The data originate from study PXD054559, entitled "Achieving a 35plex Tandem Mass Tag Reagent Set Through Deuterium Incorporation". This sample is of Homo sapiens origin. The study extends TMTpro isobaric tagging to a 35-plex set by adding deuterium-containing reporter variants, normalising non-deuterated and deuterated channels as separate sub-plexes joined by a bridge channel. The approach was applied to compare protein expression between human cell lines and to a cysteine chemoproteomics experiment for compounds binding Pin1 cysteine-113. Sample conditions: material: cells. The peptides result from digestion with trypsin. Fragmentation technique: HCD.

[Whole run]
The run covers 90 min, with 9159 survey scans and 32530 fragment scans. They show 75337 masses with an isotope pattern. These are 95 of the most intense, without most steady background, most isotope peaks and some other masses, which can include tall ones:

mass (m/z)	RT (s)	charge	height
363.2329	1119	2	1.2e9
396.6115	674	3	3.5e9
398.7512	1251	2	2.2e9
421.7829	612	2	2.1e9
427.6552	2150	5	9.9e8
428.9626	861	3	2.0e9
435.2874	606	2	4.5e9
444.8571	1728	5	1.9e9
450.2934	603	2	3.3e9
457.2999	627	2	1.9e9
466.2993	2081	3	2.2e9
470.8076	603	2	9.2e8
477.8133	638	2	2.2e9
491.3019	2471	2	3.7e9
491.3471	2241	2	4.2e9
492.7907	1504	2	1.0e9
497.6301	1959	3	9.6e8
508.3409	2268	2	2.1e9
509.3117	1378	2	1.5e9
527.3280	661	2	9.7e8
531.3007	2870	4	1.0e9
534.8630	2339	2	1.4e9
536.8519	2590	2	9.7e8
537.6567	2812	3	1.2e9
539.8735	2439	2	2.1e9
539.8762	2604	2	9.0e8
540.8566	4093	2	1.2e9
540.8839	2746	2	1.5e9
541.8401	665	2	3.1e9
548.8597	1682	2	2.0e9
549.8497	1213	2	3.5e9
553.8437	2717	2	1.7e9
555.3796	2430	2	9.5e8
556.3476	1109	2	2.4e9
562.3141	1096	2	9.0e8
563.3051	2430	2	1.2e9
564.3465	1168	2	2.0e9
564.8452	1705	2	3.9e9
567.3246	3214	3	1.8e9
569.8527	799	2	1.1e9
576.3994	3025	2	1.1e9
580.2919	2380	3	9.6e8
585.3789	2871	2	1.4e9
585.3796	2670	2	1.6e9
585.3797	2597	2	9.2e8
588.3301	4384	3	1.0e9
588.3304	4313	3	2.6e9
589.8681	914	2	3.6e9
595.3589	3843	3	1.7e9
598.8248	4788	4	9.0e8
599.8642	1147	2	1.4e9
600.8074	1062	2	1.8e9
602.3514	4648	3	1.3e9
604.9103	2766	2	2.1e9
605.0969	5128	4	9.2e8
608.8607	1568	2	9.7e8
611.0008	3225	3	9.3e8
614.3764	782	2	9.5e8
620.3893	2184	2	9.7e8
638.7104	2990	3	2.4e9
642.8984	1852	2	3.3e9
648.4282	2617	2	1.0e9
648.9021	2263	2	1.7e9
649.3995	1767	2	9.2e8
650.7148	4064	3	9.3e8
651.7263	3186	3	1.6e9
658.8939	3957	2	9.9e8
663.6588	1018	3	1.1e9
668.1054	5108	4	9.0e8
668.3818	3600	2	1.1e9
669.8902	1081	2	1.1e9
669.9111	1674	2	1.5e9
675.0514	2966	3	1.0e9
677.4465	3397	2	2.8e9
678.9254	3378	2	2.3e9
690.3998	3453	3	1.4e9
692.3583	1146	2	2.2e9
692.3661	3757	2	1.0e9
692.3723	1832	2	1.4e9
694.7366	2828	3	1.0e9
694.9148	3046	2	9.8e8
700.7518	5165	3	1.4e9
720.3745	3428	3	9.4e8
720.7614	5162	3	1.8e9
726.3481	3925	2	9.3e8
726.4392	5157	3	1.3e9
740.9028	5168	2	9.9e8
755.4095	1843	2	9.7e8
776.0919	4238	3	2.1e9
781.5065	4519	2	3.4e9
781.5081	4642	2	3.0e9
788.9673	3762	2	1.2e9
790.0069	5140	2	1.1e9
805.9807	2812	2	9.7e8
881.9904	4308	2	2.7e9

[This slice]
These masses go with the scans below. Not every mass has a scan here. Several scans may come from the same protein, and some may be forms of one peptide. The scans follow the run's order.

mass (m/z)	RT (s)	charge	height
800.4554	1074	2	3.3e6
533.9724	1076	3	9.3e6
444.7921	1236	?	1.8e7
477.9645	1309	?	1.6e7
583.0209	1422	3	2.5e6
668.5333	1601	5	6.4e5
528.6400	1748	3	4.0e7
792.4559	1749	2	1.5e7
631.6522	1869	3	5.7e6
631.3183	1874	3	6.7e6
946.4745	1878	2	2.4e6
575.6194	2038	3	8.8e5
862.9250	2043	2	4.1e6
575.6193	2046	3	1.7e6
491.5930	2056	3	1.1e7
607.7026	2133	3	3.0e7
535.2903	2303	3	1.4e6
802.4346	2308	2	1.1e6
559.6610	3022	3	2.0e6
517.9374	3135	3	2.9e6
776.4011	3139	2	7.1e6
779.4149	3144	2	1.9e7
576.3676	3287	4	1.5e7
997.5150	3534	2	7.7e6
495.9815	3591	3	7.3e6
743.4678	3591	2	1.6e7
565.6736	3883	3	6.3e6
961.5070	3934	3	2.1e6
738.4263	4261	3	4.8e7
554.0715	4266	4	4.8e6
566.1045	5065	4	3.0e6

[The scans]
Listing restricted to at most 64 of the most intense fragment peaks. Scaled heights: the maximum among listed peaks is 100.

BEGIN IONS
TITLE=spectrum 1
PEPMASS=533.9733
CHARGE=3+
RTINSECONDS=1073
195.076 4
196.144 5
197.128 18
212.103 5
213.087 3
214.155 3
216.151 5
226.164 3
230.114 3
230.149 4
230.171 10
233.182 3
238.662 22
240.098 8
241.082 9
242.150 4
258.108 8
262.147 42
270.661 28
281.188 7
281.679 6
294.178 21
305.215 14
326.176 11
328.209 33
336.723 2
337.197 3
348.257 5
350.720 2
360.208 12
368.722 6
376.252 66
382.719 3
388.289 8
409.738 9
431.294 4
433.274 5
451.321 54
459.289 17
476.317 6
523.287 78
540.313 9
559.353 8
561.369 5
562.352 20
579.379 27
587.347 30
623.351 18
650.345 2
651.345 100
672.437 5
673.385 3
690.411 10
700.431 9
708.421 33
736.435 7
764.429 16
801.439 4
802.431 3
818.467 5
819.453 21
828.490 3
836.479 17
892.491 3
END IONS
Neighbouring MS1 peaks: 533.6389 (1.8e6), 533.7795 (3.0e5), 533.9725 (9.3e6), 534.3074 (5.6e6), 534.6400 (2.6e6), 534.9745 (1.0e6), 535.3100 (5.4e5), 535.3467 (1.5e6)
Potential peptides:
1. [+304.2071]-AM[+15.9949]QIQEQK[+304.2071] (confidence 99%)
Protein: Structural maintenance of chromosomes protein 4 (SMC4, Q9NTJ3)
Assignments: {"214.155": "int. QI-CO", "226.164": "y1++", "230.114": "int. QE-CO", "240.098": "int. QE-H2O", "242.150": "int. QI", "258.108": "int. QE", "281.679": "y2-NH3++", "305.215": "whole tag", "348.257": "a1", "376.252": "b1", "409.738": "y4-H2O++", "451.321": "y1", "459.289": "b2-CH4SO", "523.287": "b2", "561.369": "y2-H2O", "562.352": "y2-NH3", "579.379": "y2", "587.347": "b3-CH4SO", "623.351": "a3", "651.345": "b3", "690.411": "y3-H2O", "700.431": "b4-CH4SO", "708.421": "y3", "736.435": "a4", "764.429": "b4", "818.467": "y4-H2O", "819.453": "y4-NH3", "828.490": "b5-CH4SO", "836.479": "y4", "892.491": "b5"}

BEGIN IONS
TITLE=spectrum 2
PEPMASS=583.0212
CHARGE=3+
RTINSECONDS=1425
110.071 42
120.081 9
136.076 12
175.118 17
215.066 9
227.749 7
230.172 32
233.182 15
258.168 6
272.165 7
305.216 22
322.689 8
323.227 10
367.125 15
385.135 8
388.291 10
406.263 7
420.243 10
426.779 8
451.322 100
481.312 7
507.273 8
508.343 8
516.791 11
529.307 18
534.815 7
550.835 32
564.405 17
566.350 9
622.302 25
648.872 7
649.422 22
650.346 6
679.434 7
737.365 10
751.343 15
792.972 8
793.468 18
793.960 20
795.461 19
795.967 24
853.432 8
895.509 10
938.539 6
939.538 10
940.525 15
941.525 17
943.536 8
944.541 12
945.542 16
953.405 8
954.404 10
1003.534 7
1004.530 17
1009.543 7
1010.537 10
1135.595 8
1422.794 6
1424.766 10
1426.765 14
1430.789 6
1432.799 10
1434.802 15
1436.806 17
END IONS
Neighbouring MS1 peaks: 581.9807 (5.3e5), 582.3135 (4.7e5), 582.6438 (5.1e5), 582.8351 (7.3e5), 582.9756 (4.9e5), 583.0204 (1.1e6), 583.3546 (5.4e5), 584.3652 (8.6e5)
Potential peptides:
1. [+304.2071]-K[+304.2071]DSELDK[+304.2071] (confidence 98%)
Protein: Protein phosphatase 1B (PPM1B, O75688)
Assignments: {"305.216": "whole tag", "426.779": "b2++", "451.322": "y1", "534.815": "b4++", "566.350": "y2", "648.872": "b6++", "679.434": "y3", "895.509": "y5", "1010.537": "y6"}

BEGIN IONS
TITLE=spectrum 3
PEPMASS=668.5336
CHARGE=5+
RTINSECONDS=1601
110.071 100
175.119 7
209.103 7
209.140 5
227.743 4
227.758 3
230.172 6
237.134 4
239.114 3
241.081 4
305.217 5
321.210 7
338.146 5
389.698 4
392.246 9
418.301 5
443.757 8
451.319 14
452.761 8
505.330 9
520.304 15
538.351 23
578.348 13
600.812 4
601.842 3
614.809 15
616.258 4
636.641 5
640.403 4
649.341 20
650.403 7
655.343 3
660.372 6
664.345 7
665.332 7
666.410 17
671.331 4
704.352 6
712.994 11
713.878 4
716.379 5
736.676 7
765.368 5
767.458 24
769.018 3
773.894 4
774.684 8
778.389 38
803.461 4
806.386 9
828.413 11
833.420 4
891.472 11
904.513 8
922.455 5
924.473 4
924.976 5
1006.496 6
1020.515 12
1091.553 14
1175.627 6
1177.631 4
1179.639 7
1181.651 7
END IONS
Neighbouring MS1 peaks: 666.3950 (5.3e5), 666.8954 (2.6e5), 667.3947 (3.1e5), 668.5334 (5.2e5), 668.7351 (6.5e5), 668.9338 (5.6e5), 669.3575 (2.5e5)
Potential peptides:
1. [+304.2071]-SQEELEAHVVNDHDNDANIHTQSK[+304.2071] (confidence 99%)
Protein: Zinc finger protein 507 (ZNF507, Q8TCN5)
Assignments: {"110.071": "immonium H", "209.103": "int. AH", "209.140": "int. HV-CO", "237.134": "int. HV", "239.114": "int. HT", "305.217": "whole tag", "338.146": "int. EAH", "392.246": "b1", "443.757": "y5-H2O++", "451.319": "y1", "452.761": "y5++", "520.304": "b2", "538.351": "y2", "601.842": "y8++", "614.809": "b8++", "636.641": "b14+++", "649.341": "b3", "655.343": "b9-H2O++", "664.345": "b9++", "666.410": "y3", "671.331": "y15+++", "704.352": "y16+++", "712.994": "b16+++", "713.878": "b10++", "716.379": "y10++", "736.676": "b17+++", "767.458": "y4", "773.894": "y11++", "774.684": "b18+++", "778.389": "b4", "828.413": "b12++", "833.420": "y12-H2O++", "891.472": "b5", "904.513": "y5", "1006.496": "y15++", "1020.515": "b6", "1091.553": "b7"}

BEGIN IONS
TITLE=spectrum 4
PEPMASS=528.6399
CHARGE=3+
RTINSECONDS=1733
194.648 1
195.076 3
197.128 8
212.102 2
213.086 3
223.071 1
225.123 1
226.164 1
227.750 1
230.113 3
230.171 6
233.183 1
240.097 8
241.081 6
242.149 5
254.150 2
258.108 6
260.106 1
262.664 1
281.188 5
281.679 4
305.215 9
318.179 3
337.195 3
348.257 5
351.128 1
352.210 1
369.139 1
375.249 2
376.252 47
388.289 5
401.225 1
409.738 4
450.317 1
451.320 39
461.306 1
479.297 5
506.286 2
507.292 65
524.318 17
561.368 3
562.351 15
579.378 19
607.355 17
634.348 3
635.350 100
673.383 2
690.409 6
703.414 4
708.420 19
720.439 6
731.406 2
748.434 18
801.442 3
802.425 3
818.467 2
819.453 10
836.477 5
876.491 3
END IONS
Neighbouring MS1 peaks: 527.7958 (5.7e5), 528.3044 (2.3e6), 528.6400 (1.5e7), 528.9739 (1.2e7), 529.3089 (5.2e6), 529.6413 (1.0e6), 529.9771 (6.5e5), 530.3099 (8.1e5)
Against scan 1, the neutral mass is about 16.00 Da lighter. Recurring here: scan 1's b1, y1, y1++, y2, y3 and y4. Shifted by that mass: scan 1's b2 to 507.292, b3 to 635.350, b4 to 748.434, b5 to 876.491.
Potential peptides:
1. [+304.2071]-AMQIQEQK[+304.2071] (confidence 99%)
Protein: Structural maintenance of chromosomes protein 4 (SMC4, Q9NTJ3)
Assignments: {"226.164": "y1++", "230.113": "int. QE-CO", "240.097": "int. QE-H2O", "242.149": "int. QI", "258.108": "int. QE", "260.106": "int. MQ", "281.679": "y2-NH3++", "305.215": "whole tag", "348.257": "a1", "376.252": "b1", "409.738": "y4-H2O++", "451.320": "y1", "479.297": "a2", "507.292": "b2", "561.368": "y2-H2O", "562.351": "y2-NH3", "579.378": "y2", "607.355": "a3", "635.350": "b3", "690.409": "y3-H2O", "708.420": "y3", "720.439": "a4", "731.406": "b4-NH3", "748.434": "b4", "818.467": "y4-H2O", "819.453": "y4-NH3", "836.477": "y4", "876.491": "b5"}

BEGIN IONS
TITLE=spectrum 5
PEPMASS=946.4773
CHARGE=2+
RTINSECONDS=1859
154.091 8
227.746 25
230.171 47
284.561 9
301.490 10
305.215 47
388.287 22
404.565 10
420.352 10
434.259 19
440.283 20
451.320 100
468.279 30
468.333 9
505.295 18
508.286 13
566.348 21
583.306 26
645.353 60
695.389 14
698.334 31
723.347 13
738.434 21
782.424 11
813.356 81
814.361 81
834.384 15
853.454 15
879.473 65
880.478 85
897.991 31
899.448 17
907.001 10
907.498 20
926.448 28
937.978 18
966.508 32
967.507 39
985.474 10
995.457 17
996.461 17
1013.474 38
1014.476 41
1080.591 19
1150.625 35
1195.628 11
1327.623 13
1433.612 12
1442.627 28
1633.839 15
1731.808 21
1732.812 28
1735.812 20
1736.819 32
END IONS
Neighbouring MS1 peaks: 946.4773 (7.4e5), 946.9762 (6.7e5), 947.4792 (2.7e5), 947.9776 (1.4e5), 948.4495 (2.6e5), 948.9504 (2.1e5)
Potential peptides:
1. [+304.2071]-YDDDISPSEDK[+304.2071] (confidence 99%)
Protein: Kinesin light chain 1 (KLC1, Q07866)
Assignments: {"305.215": "whole tag", "440.283": "a1", "451.320": "y1", "468.279": "b1", "566.348": "y2", "583.306": "b2", "695.389": "y3", "698.334": "b3", "782.424": "y4", "813.356": "b4", "814.361": "b4 iso1", "879.473": "y5", "926.448": "b5", "966.508": "y6", "967.507": "y6 iso1", "995.457": "b6-H2O", "996.461": "b6-H2O iso1", "1013.474": "b6", "1014.476": "b6 iso1"}

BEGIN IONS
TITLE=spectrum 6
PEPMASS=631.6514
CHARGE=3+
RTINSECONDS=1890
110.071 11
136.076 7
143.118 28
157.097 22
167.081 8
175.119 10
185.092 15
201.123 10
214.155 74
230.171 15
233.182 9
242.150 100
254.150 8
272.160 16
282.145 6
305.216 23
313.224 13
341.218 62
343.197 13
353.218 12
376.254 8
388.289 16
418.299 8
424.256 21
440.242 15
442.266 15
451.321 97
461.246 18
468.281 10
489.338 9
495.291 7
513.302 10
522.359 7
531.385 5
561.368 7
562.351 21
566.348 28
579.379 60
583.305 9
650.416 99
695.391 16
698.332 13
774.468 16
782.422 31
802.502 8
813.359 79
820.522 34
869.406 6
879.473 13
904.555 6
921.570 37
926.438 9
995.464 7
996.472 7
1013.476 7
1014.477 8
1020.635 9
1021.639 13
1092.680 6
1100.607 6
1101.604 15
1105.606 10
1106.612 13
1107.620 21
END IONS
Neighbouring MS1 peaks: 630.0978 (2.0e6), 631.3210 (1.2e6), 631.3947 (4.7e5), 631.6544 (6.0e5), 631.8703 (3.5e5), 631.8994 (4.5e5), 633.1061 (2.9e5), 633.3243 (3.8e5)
Potential peptides:
1. [+304.2071]-YDDDISPSEDK[+304.2071] via the M+1 peak (confidence 99%)
Protein: Kinesin light chain 1 (KLC1, Q07866)
Assignments: {"136.076": "immonium Y", "305.216": "whole tag", "440.242": "y5++", "451.321": "y1", "468.281": "b1", "566.348": "y2", "583.305": "b2", "695.391": "y3", "698.332": "b3", "782.422": "y4", "813.359": "b4", "879.473": "y5", "926.438": "b5", "995.464": "b6-H2O", "996.472": "b6-H2O iso1", "1013.476": "b6", "1014.477": "b6 iso1"}

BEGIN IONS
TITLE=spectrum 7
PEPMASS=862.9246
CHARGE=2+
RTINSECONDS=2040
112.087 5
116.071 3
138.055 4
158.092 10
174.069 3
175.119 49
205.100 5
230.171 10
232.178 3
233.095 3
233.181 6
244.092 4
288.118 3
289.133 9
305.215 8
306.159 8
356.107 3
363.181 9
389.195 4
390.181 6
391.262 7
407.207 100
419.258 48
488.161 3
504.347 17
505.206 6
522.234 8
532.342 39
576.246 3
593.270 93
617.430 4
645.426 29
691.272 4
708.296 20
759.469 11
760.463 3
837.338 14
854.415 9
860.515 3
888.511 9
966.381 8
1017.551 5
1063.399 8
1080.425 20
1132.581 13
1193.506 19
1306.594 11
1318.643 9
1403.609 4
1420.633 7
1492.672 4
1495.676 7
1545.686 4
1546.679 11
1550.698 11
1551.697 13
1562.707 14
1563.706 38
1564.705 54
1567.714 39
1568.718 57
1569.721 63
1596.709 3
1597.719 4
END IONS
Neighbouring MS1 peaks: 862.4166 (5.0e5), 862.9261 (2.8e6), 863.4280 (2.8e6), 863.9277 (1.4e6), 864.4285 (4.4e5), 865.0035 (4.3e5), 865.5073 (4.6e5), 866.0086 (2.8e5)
Potential peptides:
1. [+304.2071]-NIINEEDADTMR (confidence 99%)
Protein: Remodeling and spacing factor 1 (RSF1, Q96T23)
Assignments: {"112.087": "immonium R-NH3", "158.092": "y1-NH3", "175.119": "y1", "205.100": "int. TM-CO", "233.095": "int. TM", "244.092": "int. NE", "288.118": "int. ADT", "289.133": "y2-NH3", "305.215": "whole tag", "306.159": "y2", "389.195": "y3-H2O", "390.181": "y3-NH3", "391.262": "a1", "407.207": "y3", "419.258": "b1", "488.161": "int. NEED", "504.347": "a2", "505.206": "y4-NH3", "522.234": "y4", "532.342": "b2", "576.246": "y5-NH3", "593.270": "y5", "617.430": "a3", "645.426": "b3", "691.272": "y6-NH3", "708.296": "y6", "759.469": "b4", "837.338": "y7", "854.415": "precursor-NH3++", "860.515": "a5", "888.511": "b5", "966.381": "y8", "1017.551": "b6", "1063.399": "y9-NH3", "1080.425": "y9", "1132.581": "b7", "1193.506": "y10", "1306.594": "y11", "1318.643": "b9"}

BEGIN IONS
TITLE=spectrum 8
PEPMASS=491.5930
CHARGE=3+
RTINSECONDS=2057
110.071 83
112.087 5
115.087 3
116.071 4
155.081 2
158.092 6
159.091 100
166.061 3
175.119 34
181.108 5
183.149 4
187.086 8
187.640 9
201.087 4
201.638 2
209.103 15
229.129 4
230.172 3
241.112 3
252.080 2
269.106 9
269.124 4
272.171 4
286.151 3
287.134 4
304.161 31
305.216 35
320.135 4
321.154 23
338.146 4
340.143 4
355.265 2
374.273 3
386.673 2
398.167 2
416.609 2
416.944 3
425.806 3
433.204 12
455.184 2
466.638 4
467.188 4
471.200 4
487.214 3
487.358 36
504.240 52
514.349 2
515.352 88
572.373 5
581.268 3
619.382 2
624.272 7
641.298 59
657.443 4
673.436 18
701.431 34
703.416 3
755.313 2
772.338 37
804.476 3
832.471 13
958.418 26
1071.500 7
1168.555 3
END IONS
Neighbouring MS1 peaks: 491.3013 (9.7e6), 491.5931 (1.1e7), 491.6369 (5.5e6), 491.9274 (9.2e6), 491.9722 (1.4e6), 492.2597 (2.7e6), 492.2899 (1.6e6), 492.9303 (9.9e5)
Potential peptides:
1. [+304.2071]-PIWMHAEER (confidence 99%)
Protein: Kinesin light chain 1 (KLC1, Q07866) (or a close relative)
Assignments: {"110.071": "immonium H", "112.087": "immonium R-NH3", "158.092": "y1-NH3", "159.091": "immonium W", "175.119": "y1", "181.108": "int. HA-CO", "201.087": "int. AE", "209.103": "int. HA", "241.112": "int. MH-CO", "269.106": "int. MH", "286.151": "y2-H2O", "287.134": "y2-NH3", "304.161": "y2", "305.216": "whole tag", "320.135": "int. HAE-H2O", "321.154": "y5++", "338.146": "int. HAE", "340.143": "int. MHA", "374.273": "a1", "386.673": "y6++", "433.204": "y3", "455.184": "int. WMH", "467.188": "int. HAEE", "471.200": "y7-NH3++", "487.214": "y4-NH3", "487.358": "a2", "504.240": "y4", "515.352": "b2", "624.272": "y5-NH3", "641.298": "y5", "673.436": "a3", "701.431": "b3", "755.313": "y6-NH3", "772.338": "y6", "804.476": "a4", "832.471": "b4", "958.418": "y7", "1071.500": "y8"}

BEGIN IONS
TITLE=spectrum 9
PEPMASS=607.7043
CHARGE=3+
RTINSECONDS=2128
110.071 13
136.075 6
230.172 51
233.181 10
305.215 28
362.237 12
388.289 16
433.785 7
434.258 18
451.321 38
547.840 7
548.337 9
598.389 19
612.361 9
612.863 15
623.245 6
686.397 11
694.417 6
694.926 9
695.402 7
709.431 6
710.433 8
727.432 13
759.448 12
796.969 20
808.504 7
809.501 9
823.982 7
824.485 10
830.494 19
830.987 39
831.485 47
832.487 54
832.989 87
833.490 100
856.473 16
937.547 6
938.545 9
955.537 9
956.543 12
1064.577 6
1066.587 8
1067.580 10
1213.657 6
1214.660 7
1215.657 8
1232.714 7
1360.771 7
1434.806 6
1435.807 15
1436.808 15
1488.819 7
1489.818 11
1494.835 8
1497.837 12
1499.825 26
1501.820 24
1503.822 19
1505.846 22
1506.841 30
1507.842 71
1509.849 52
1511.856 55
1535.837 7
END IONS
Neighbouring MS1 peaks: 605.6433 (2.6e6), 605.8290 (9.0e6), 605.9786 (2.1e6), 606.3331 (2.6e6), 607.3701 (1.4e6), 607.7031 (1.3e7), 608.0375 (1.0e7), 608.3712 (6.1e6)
Potential peptides:
1. [+304.2071]-EK[+304.2071]VEEFK[+304.2071] (confidence 90%)
Protein: Structural maintenance of chromosomes protein 4 (SMC4, Q9NTJ3)
Assignments: {"305.215": "whole tag", "433.785": "b2++", "434.258": "b1", "451.321": "y1", "547.840": "b4++", "548.337": "b4++ iso1", "598.389": "y2", "612.361": "b5++", "727.432": "y3", "856.473": "y4", "955.537": "y5"}

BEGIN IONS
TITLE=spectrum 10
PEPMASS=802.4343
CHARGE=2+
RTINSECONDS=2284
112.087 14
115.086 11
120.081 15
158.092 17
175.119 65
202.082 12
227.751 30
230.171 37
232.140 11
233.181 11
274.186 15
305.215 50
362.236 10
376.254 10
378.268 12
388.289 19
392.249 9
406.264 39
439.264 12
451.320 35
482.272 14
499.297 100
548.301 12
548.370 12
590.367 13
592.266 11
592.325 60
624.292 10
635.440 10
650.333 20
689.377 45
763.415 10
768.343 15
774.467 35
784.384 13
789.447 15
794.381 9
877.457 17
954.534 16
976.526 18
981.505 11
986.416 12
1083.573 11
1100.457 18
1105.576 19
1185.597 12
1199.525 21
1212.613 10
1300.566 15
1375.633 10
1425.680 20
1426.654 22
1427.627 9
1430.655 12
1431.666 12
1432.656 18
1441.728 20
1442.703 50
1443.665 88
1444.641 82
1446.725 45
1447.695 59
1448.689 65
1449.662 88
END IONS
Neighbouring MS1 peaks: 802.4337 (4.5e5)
Potential peptides:
1. [+304.2071]-SEELNVEPGLGR (confidence 99%)
Protein: ETS domain-containing protein Elk-1 (ELK1, P19419)
Assignments: {"112.087": "immonium R-NH3", "158.092": "y1-NH3", "175.119": "y1", "232.140": "y2", "305.215": "whole tag", "392.249": "b1", "482.272": "y5-NH3", "499.297": "y5", "650.333": "b3", "763.415": "b4", "877.457": "b5", "954.534": "y9", "976.526": "b6", "1083.573": "y10", "1105.576": "b7", "1185.597": "b8-NH3", "1212.613": "y11"}

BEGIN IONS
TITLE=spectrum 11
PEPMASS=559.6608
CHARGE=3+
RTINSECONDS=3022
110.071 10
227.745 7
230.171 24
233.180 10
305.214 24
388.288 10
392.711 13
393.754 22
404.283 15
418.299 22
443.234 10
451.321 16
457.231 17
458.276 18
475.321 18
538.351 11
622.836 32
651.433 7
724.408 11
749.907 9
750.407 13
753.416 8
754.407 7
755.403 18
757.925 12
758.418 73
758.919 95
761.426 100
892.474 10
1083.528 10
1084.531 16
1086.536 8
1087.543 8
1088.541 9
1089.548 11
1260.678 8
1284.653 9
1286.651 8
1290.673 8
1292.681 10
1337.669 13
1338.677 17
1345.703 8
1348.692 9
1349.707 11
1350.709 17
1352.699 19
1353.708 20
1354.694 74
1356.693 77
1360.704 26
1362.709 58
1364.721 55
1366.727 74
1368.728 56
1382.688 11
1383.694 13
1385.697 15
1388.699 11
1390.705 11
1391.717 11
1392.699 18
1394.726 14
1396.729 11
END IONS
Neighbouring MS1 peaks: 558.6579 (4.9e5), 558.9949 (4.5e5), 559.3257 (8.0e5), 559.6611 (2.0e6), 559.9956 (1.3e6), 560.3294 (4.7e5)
Potential peptides:
1. [+304.2071]-LTQDEIISK[+304.2071] with a sodium ion in place of a proton (+21.982 Da) (unlocalised) (confidence 40%)
2. something else (confidence 60%)
Protein: Kinesin light chain 1 (KLC1, Q07866), if the peptide is right
Assignments: {"305.214": "whole tag", "418.299": "b1", "451.321": "y1", "458.276": "y5++", "538.351": "y2", "651.433": "y3"}

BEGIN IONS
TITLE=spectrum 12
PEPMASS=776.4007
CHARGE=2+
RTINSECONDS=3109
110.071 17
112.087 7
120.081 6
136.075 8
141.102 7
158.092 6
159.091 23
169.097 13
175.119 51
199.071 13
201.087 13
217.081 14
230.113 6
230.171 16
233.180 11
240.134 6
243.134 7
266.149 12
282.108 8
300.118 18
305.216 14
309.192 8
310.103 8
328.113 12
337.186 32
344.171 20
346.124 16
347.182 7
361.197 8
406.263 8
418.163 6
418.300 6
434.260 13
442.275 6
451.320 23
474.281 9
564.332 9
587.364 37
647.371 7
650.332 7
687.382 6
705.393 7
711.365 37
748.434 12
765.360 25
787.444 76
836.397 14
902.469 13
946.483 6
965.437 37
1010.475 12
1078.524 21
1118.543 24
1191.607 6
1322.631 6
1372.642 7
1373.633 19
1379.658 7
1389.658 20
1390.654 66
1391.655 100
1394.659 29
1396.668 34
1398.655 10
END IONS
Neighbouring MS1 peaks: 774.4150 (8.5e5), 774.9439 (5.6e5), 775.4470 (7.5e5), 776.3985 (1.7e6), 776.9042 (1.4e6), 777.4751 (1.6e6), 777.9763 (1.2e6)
Potential peptides:
1. [+304.2071]-ESEDAELLWR (confidence 99%)
Protein: Regulator of microtubule dynamics protein 1 (RMDN1, Q96DB5)
Assignments: {"112.087": "immonium R-NH3", "158.092": "y1-NH3", "159.091": "immonium W", "175.119": "y1", "305.216": "whole tag", "344.171": "y2-NH3", "361.197": "y2", "406.263": "a1", "434.260": "b1", "474.281": "y3", "587.364": "y4", "650.332": "b3", "765.360": "b4", "787.444": "y6", "836.397": "b5", "902.469": "y7", "965.437": "b6", "1078.524": "b7", "1118.543": "y9", "1191.607": "b8"}

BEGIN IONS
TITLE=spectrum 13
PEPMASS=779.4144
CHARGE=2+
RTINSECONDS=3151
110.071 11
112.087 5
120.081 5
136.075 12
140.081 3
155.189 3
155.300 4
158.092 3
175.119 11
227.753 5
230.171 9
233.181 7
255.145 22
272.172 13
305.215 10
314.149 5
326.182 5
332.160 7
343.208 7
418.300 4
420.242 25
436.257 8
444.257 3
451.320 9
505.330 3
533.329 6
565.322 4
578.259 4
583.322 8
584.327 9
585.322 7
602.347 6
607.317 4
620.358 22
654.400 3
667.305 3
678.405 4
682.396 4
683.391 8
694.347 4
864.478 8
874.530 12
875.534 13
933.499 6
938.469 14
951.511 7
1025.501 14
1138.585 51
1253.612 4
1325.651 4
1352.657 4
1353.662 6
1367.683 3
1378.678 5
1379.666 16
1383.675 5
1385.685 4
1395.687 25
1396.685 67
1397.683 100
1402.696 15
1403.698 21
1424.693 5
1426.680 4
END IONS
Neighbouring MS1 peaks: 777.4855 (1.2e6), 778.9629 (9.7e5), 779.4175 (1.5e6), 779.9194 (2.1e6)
Potential peptides:
1. [+304.2071]-DISPFSYTAPR (confidence 99%)
Protein: Integrin beta-5 (ITGB5, P18084)
Assignments: {"112.087": "immonium R-NH3", "120.081": "immonium F", "136.075": "immonium Y", "158.092": "y1-NH3", "175.119": "y1", "255.145": "y2-NH3", "272.172": "y2", "305.215": "whole tag", "314.149": "int. SPF-H2O", "326.182": "y3-NH3", "332.160": "int. SPF", "343.208": "y3", "420.242": "b1", "444.257": "y4", "505.330": "a2", "533.329": "b2", "602.347": "b3-H2O", "607.317": "y5", "620.358": "b3", "667.305": "int. PFSYTA", "694.347": "y6", "864.478": "b5", "933.499": "b6-H2O", "938.469": "y8", "951.511": "b6", "1025.501": "y9", "1138.585": "y10"}

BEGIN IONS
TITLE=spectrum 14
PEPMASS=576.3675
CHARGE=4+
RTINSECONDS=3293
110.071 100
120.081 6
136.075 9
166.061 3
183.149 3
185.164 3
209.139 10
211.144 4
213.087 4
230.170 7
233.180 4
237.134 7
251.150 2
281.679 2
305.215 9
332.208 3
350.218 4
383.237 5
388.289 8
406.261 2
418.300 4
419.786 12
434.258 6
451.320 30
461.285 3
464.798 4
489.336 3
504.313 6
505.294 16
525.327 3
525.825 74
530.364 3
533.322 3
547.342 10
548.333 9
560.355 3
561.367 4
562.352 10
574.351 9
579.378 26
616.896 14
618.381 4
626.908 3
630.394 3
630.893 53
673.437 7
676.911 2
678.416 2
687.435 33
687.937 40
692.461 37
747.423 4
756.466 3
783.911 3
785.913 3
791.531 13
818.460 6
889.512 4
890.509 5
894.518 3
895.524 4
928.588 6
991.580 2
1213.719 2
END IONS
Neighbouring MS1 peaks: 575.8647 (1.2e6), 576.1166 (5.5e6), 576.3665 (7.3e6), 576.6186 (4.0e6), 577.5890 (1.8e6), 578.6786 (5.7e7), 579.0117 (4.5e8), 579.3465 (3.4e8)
Potential peptides:
1. [+304.2071]-TK[+304.2071]PDPLIHVIQK[+304.2071] via the M+1 peak (confidence 99%)
Protein: Zinc finger protein 507 (ZNF507, Q8TCN5)
Assignments: {"110.071": "immonium H", "183.149": "int. PL-CO", "209.139": "int. HV-CO", "211.144": "int. PL", "213.087": "int. PD", "237.134": "int. HV", "251.150": "int. IH", "281.679": "y2-NH3++", "305.215": "whole tag", "350.218": "int. IHV", "406.261": "b1", "419.786": "b2++", "451.320": "y1", "461.285": "int. PLIH", "464.798": "y5++", "504.313": "b8+++", "525.825": "b4++", "530.364": "int. K[+304.2071]P", "560.355": "int. PLIHV", "561.367": "y2-H2O", "562.352": "y2-NH3", "574.351": "b5++", "579.378": "y2", "630.893": "b6++", "673.437": "int. PLIHVI", "687.435": "b7++", "687.937": "b7++ iso1", "692.461": "y3", "791.531": "y4", "928.588": "y5"}

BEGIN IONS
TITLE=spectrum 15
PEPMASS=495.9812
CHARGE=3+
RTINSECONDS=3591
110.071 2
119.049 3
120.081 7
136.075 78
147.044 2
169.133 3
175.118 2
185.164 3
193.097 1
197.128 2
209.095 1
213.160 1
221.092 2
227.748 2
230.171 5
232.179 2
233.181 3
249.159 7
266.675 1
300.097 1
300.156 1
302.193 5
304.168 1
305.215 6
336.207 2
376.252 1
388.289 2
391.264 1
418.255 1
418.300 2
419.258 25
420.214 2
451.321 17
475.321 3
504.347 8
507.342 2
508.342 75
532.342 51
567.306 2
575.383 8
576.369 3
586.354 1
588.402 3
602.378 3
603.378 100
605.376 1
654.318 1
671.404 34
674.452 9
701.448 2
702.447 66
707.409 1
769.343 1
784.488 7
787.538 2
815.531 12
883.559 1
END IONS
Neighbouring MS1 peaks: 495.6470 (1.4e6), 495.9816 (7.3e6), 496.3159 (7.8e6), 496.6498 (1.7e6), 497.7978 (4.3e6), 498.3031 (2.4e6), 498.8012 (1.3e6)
Potential peptides:
1. [+304.2071]-NLAVLYGK[+304.2071] (confidence 99%)
Protein: Kinesin light chain 1 (KLC1, Q07866) (or a close relative)
Assignments: {"136.075": "immonium Y", "185.164": "int. VL-CO", "193.097": "int. YG-CO", "213.160": "int. VL", "221.092": "int. YG", "305.215": "whole tag", "336.207": "y3++", "391.264": "a1", "419.258": "b1", "451.321": "y1", "504.347": "a2", "508.342": "y2", "532.342": "b2", "575.383": "a3", "586.354": "b3-NH3", "603.378": "b3", "671.404": "y3", "674.452": "a4", "702.447": "b4", "784.488": "y4", "787.538": "a5", "815.531": "b5", "883.559": "y5"}

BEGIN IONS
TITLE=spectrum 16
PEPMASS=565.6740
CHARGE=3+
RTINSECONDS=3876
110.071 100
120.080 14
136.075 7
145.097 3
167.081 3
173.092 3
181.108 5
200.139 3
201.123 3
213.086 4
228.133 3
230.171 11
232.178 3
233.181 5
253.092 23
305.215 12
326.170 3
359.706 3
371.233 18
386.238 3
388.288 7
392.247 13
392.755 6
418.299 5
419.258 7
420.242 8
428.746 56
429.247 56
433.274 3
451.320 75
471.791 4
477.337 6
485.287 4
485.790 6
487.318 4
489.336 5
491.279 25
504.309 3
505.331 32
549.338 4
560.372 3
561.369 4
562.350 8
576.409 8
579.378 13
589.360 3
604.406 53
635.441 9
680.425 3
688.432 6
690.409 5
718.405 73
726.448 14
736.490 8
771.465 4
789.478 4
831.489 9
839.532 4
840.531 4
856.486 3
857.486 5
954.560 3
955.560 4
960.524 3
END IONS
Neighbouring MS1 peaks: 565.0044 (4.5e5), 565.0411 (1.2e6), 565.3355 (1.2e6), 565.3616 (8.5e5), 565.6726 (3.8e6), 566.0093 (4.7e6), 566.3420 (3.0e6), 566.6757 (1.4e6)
Potential peptides:
1. [+304.2071]-SLVHDLFQK[+304.2071] (confidence 99%)
Protein: Structural maintenance of chromosomes protein 4 (SMC4, Q9NTJ3)
Assignments: {"110.071": "immonium H", "120.080": "immonium F", "253.092": "int. HD", "305.215": "whole tag", "371.233": "b4++", "392.247": "b1", "428.746": "b5++", "429.247": "b5++ iso1", "451.320": "y1", "477.337": "a2", "485.287": "b6++", "487.318": "b2-H2O", "505.331": "b2", "561.369": "y2-H2O", "562.350": "y2-NH3", "576.409": "a3", "579.378": "y2", "726.448": "y3", "839.532": "y4", "856.486": "b5", "954.560": "y5"}

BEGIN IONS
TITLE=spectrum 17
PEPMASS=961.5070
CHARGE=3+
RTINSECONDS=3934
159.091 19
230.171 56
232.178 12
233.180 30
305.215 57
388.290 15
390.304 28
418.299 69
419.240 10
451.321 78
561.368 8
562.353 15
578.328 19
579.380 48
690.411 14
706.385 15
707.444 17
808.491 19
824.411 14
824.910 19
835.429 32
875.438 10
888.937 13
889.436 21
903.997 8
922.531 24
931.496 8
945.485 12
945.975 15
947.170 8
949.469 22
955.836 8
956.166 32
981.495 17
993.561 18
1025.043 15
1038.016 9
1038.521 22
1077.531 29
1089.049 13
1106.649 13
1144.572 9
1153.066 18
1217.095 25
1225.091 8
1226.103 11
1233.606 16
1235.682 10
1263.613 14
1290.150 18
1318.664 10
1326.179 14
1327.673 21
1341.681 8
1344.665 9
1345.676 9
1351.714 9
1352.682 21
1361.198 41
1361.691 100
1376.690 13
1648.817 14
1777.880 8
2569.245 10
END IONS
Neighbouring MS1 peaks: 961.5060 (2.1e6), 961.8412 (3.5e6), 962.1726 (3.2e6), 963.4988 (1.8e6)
Potential peptides:
1. [+304.2071]-LC[+57.0215]QENQWLRDELANTQQK[+304.2071] (confidence 99%)
Protein: Kinesin light chain 1 (KLC1, Q07866)
Assignments: {"159.091": "immonium W", "305.215": "whole tag", "390.304": "a1", "418.299": "b1", "451.321": "y1", "561.368": "y2-H2O", "562.353": "y2-NH3", "578.328": "b2", "579.380": "y2", "690.411": "y3-NH3", "706.385": "b3", "707.444": "y3", "808.491": "y4", "824.411": "b10++", "824.910": "b10++ iso1", "835.429": "b4", "888.937": "b11++", "889.436": "b11++ iso1", "922.531": "y5", "945.485": "b12++", "949.469": "b5", "955.836": "precursor-NH3+++", "993.561": "y6", "1038.016": "b14++", "1077.531": "b6", "1089.049": "y15++", "1106.649": "y7", "1144.572": "y16-NH3++", "1235.682": "y8", "1263.613": "b7", "1376.690": "b8"}

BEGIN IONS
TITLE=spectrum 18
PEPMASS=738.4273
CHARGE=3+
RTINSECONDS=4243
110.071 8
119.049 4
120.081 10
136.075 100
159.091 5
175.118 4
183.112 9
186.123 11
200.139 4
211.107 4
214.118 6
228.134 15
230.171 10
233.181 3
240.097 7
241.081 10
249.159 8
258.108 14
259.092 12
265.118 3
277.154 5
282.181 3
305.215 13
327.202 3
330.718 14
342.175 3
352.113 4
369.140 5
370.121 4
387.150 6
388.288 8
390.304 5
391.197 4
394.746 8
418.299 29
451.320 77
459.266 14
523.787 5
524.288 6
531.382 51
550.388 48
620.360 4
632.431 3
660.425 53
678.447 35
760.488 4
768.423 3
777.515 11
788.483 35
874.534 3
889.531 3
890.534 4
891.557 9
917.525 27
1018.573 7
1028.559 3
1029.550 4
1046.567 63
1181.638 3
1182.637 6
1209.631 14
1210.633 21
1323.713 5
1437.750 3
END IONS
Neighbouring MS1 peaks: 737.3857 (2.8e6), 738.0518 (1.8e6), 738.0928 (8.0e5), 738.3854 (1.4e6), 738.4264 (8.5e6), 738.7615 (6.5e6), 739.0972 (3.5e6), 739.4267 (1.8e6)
Potential peptides:
1. [+304.2071]-LIEQEEYLNVQVK[+304.2071] (confidence 99%)
Protein: Structural maintenance of chromosomes protein 4 (SMC4, Q9NTJ3)
Assignments: {"136.075": "immonium Y", "186.123": "int. NV-CO", "200.139": "int. LN-CO", "214.118": "int. NV", "228.134": "int. LN", "240.097": "int. EQ-H2O", "241.081": "int. EE-H2O", "249.159": "int. YL-CO", "258.108": "int. EQ", "259.092": "int. EE", "277.154": "int. YL", "305.215": "whole tag", "327.202": "int. LNV", "342.175": "int. NVQ", "369.140": "int. EQE-H2O", "387.150": "int. EQE", "390.304": "a1", "391.197": "int. YLN", "418.299": "b1", "451.320": "y1", "531.382": "b2", "550.388": "y2", "632.431": "a3", "660.425": "b3", "678.447": "y3", "760.488": "y4-NH3", "768.423": "y10-H2O++", "777.515": "y4", "788.483": "b4", "874.534": "y5-NH3", "889.531": "a5", "891.557": "y5", "917.525": "b5", "1018.573": "a6", "1028.559": "b6-H2O", "1029.550": "b6-NH3", "1046.567": "b6", "1181.638": "a7", "1209.631": "b7", "1210.633": "b7 iso1"}

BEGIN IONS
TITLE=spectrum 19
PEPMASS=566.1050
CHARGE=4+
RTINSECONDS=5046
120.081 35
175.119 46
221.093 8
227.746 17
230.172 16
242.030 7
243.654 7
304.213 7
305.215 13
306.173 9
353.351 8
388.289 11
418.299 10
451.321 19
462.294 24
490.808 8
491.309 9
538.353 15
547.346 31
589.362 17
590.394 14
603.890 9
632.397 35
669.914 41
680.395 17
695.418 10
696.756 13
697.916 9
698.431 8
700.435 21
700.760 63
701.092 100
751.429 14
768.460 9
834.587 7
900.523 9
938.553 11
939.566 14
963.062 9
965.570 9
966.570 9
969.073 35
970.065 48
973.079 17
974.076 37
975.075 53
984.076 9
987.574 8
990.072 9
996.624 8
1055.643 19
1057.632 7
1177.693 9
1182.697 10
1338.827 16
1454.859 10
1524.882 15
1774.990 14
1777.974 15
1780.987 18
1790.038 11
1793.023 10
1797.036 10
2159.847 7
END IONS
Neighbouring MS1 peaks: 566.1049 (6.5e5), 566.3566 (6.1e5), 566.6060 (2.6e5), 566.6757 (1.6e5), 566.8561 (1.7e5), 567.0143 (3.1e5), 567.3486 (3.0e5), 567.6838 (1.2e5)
Potential peptides:
1. [+304.2071]-K[+304.2071]ADGLLGMFLK[+304.2071]R (confidence 99%)
Protein: ER membrane protein complex subunit 1 (EMC1, Q8N766)
Assignments: {"120.081": "immonium F", "175.119": "y1", "304.213": "y2++", "305.215": "whole tag", "462.294": "b3++", "490.808": "b4++", "491.309": "b4++ iso1", "547.346": "b5++", "590.394": "y2-NH3", "603.890": "b6++", "632.397": "b7++", "669.914": "y9++", "697.916": "b8++", "1055.643": "y6", "1338.827": "y9", "1524.882": "y11"}

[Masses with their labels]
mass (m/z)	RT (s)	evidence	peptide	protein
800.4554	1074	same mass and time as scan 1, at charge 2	[+304.2071]-AM[+15.9949]QIQEQK[+304.2071]	SMC4
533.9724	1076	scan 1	[+304.2071]-AM[+15.9949]QIQEQK[+304.2071]	SMC4
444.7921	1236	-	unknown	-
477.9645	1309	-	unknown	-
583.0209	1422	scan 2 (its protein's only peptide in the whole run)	[+304.2071]-K[+304.2071]DSELDK[+304.2071]	PPM1B (rests on one peptide)
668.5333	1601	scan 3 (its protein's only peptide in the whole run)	[+304.2071]-SQEELEAHVVNDHDNDANIHTQSK[+304.2071]	ZNF507 (rests on one peptide)
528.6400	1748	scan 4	[+304.2071]-AMQIQEQK[+304.2071]	SMC4
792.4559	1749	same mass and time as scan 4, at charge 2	[+304.2071]-AMQIQEQK[+304.2071]	SMC4
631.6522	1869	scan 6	[+304.2071]-YDDDISPSEDK[+304.2071] via the M+1 peak	KLC1
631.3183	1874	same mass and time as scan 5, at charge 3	[+304.2071]-YDDDISPSEDK[+304.2071]	KLC1
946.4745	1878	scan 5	[+304.2071]-YDDDISPSEDK[+304.2071]	KLC1
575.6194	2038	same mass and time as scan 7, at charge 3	[+304.2071]-NIINEEDADTMR	RSF1
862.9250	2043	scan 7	[+304.2071]-NIINEEDADTMR	RSF1
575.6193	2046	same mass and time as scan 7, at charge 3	[+304.2071]-NIINEEDADTMR	RSF1
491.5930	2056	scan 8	[+304.2071]-PIWMHAEER	KLC1 (or a close relative)
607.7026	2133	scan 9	[+304.2071]-EK[+304.2071]VEEFK[+304.2071]	SMC4
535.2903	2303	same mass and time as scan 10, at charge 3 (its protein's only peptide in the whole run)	[+304.2071]-SEELNVEPGLGR	ELK1 (rests on one peptide)
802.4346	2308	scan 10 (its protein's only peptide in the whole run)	[+304.2071]-SEELNVEPGLGR	ELK1 (rests on one peptide)
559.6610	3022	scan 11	[+304.2071]-LTQDEIISK[+304.2071] with a sodium ion in place of a proton (+21.982 Da); the site is not settled (only a guess)	KLC1, if the peptide is right
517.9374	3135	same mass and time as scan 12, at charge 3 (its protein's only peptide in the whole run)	[+304.2071]-ESEDAELLWR	RMDN1 (rests on one peptide)
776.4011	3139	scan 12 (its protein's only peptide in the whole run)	[+304.2071]-ESEDAELLWR	RMDN1 (rests on one peptide)
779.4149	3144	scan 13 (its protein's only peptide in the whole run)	[+304.2071]-DISPFSYTAPR	ITGB5 (rests on one peptide)
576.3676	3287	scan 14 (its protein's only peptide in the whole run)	[+304.2071]-TK[+304.2071]PDPLIHVIQK[+304.2071] via the M+1 peak	ZNF507 (rests on one peptide)
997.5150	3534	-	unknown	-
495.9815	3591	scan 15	[+304.2071]-NLAVLYGK[+304.2071]	KLC1 (or a close relative)
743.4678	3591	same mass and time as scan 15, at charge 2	[+304.2071]-NLAVLYGK[+304.2071]	KLC1 (or a close relative)
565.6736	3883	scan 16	[+304.2071]-SLVHDLFQK[+304.2071]	SMC4
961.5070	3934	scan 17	[+304.2071]-LC[+57.0215]QENQWLRDELANTQQK[+304.2071]	KLC1
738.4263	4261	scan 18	[+304.2071]-LIEQEEYLNVQVK[+304.2071]	SMC4
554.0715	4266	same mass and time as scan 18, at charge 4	[+304.2071]-LIEQEEYLNVQVK[+304.2071]	SMC4
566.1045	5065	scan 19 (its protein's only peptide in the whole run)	[+304.2071]-K[+304.2071]ADGLLGMFLK[+304.2071]R	EMC1 (rests on one peptide)

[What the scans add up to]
- Scans 1, 4, 9, 16 and 18: 4 peptides of Structural maintenance of chromosomes protein 4 (SMC4, Q9NTJ3). These scans cover residues 423-429, 574-582, 790-797 and 828-840 of its 1288 residues.
- Scans 3 and 14: 2 peptides of Zinc finger protein 507 (ZNF507, Q8TCN5). These scans cover residues 39-50 and 166-189 of its 953 residues.
- Scans 5, 6, 8, 15 and 17: 4 peptides of Kinesin light chain 1 (KLC1, Q07866). These scans cover residues 113-130, 157-167, 302-309 and 425-433 of its 573 residues. 2 of the peptides could also come from a close relative. Scan 11 may belong here too.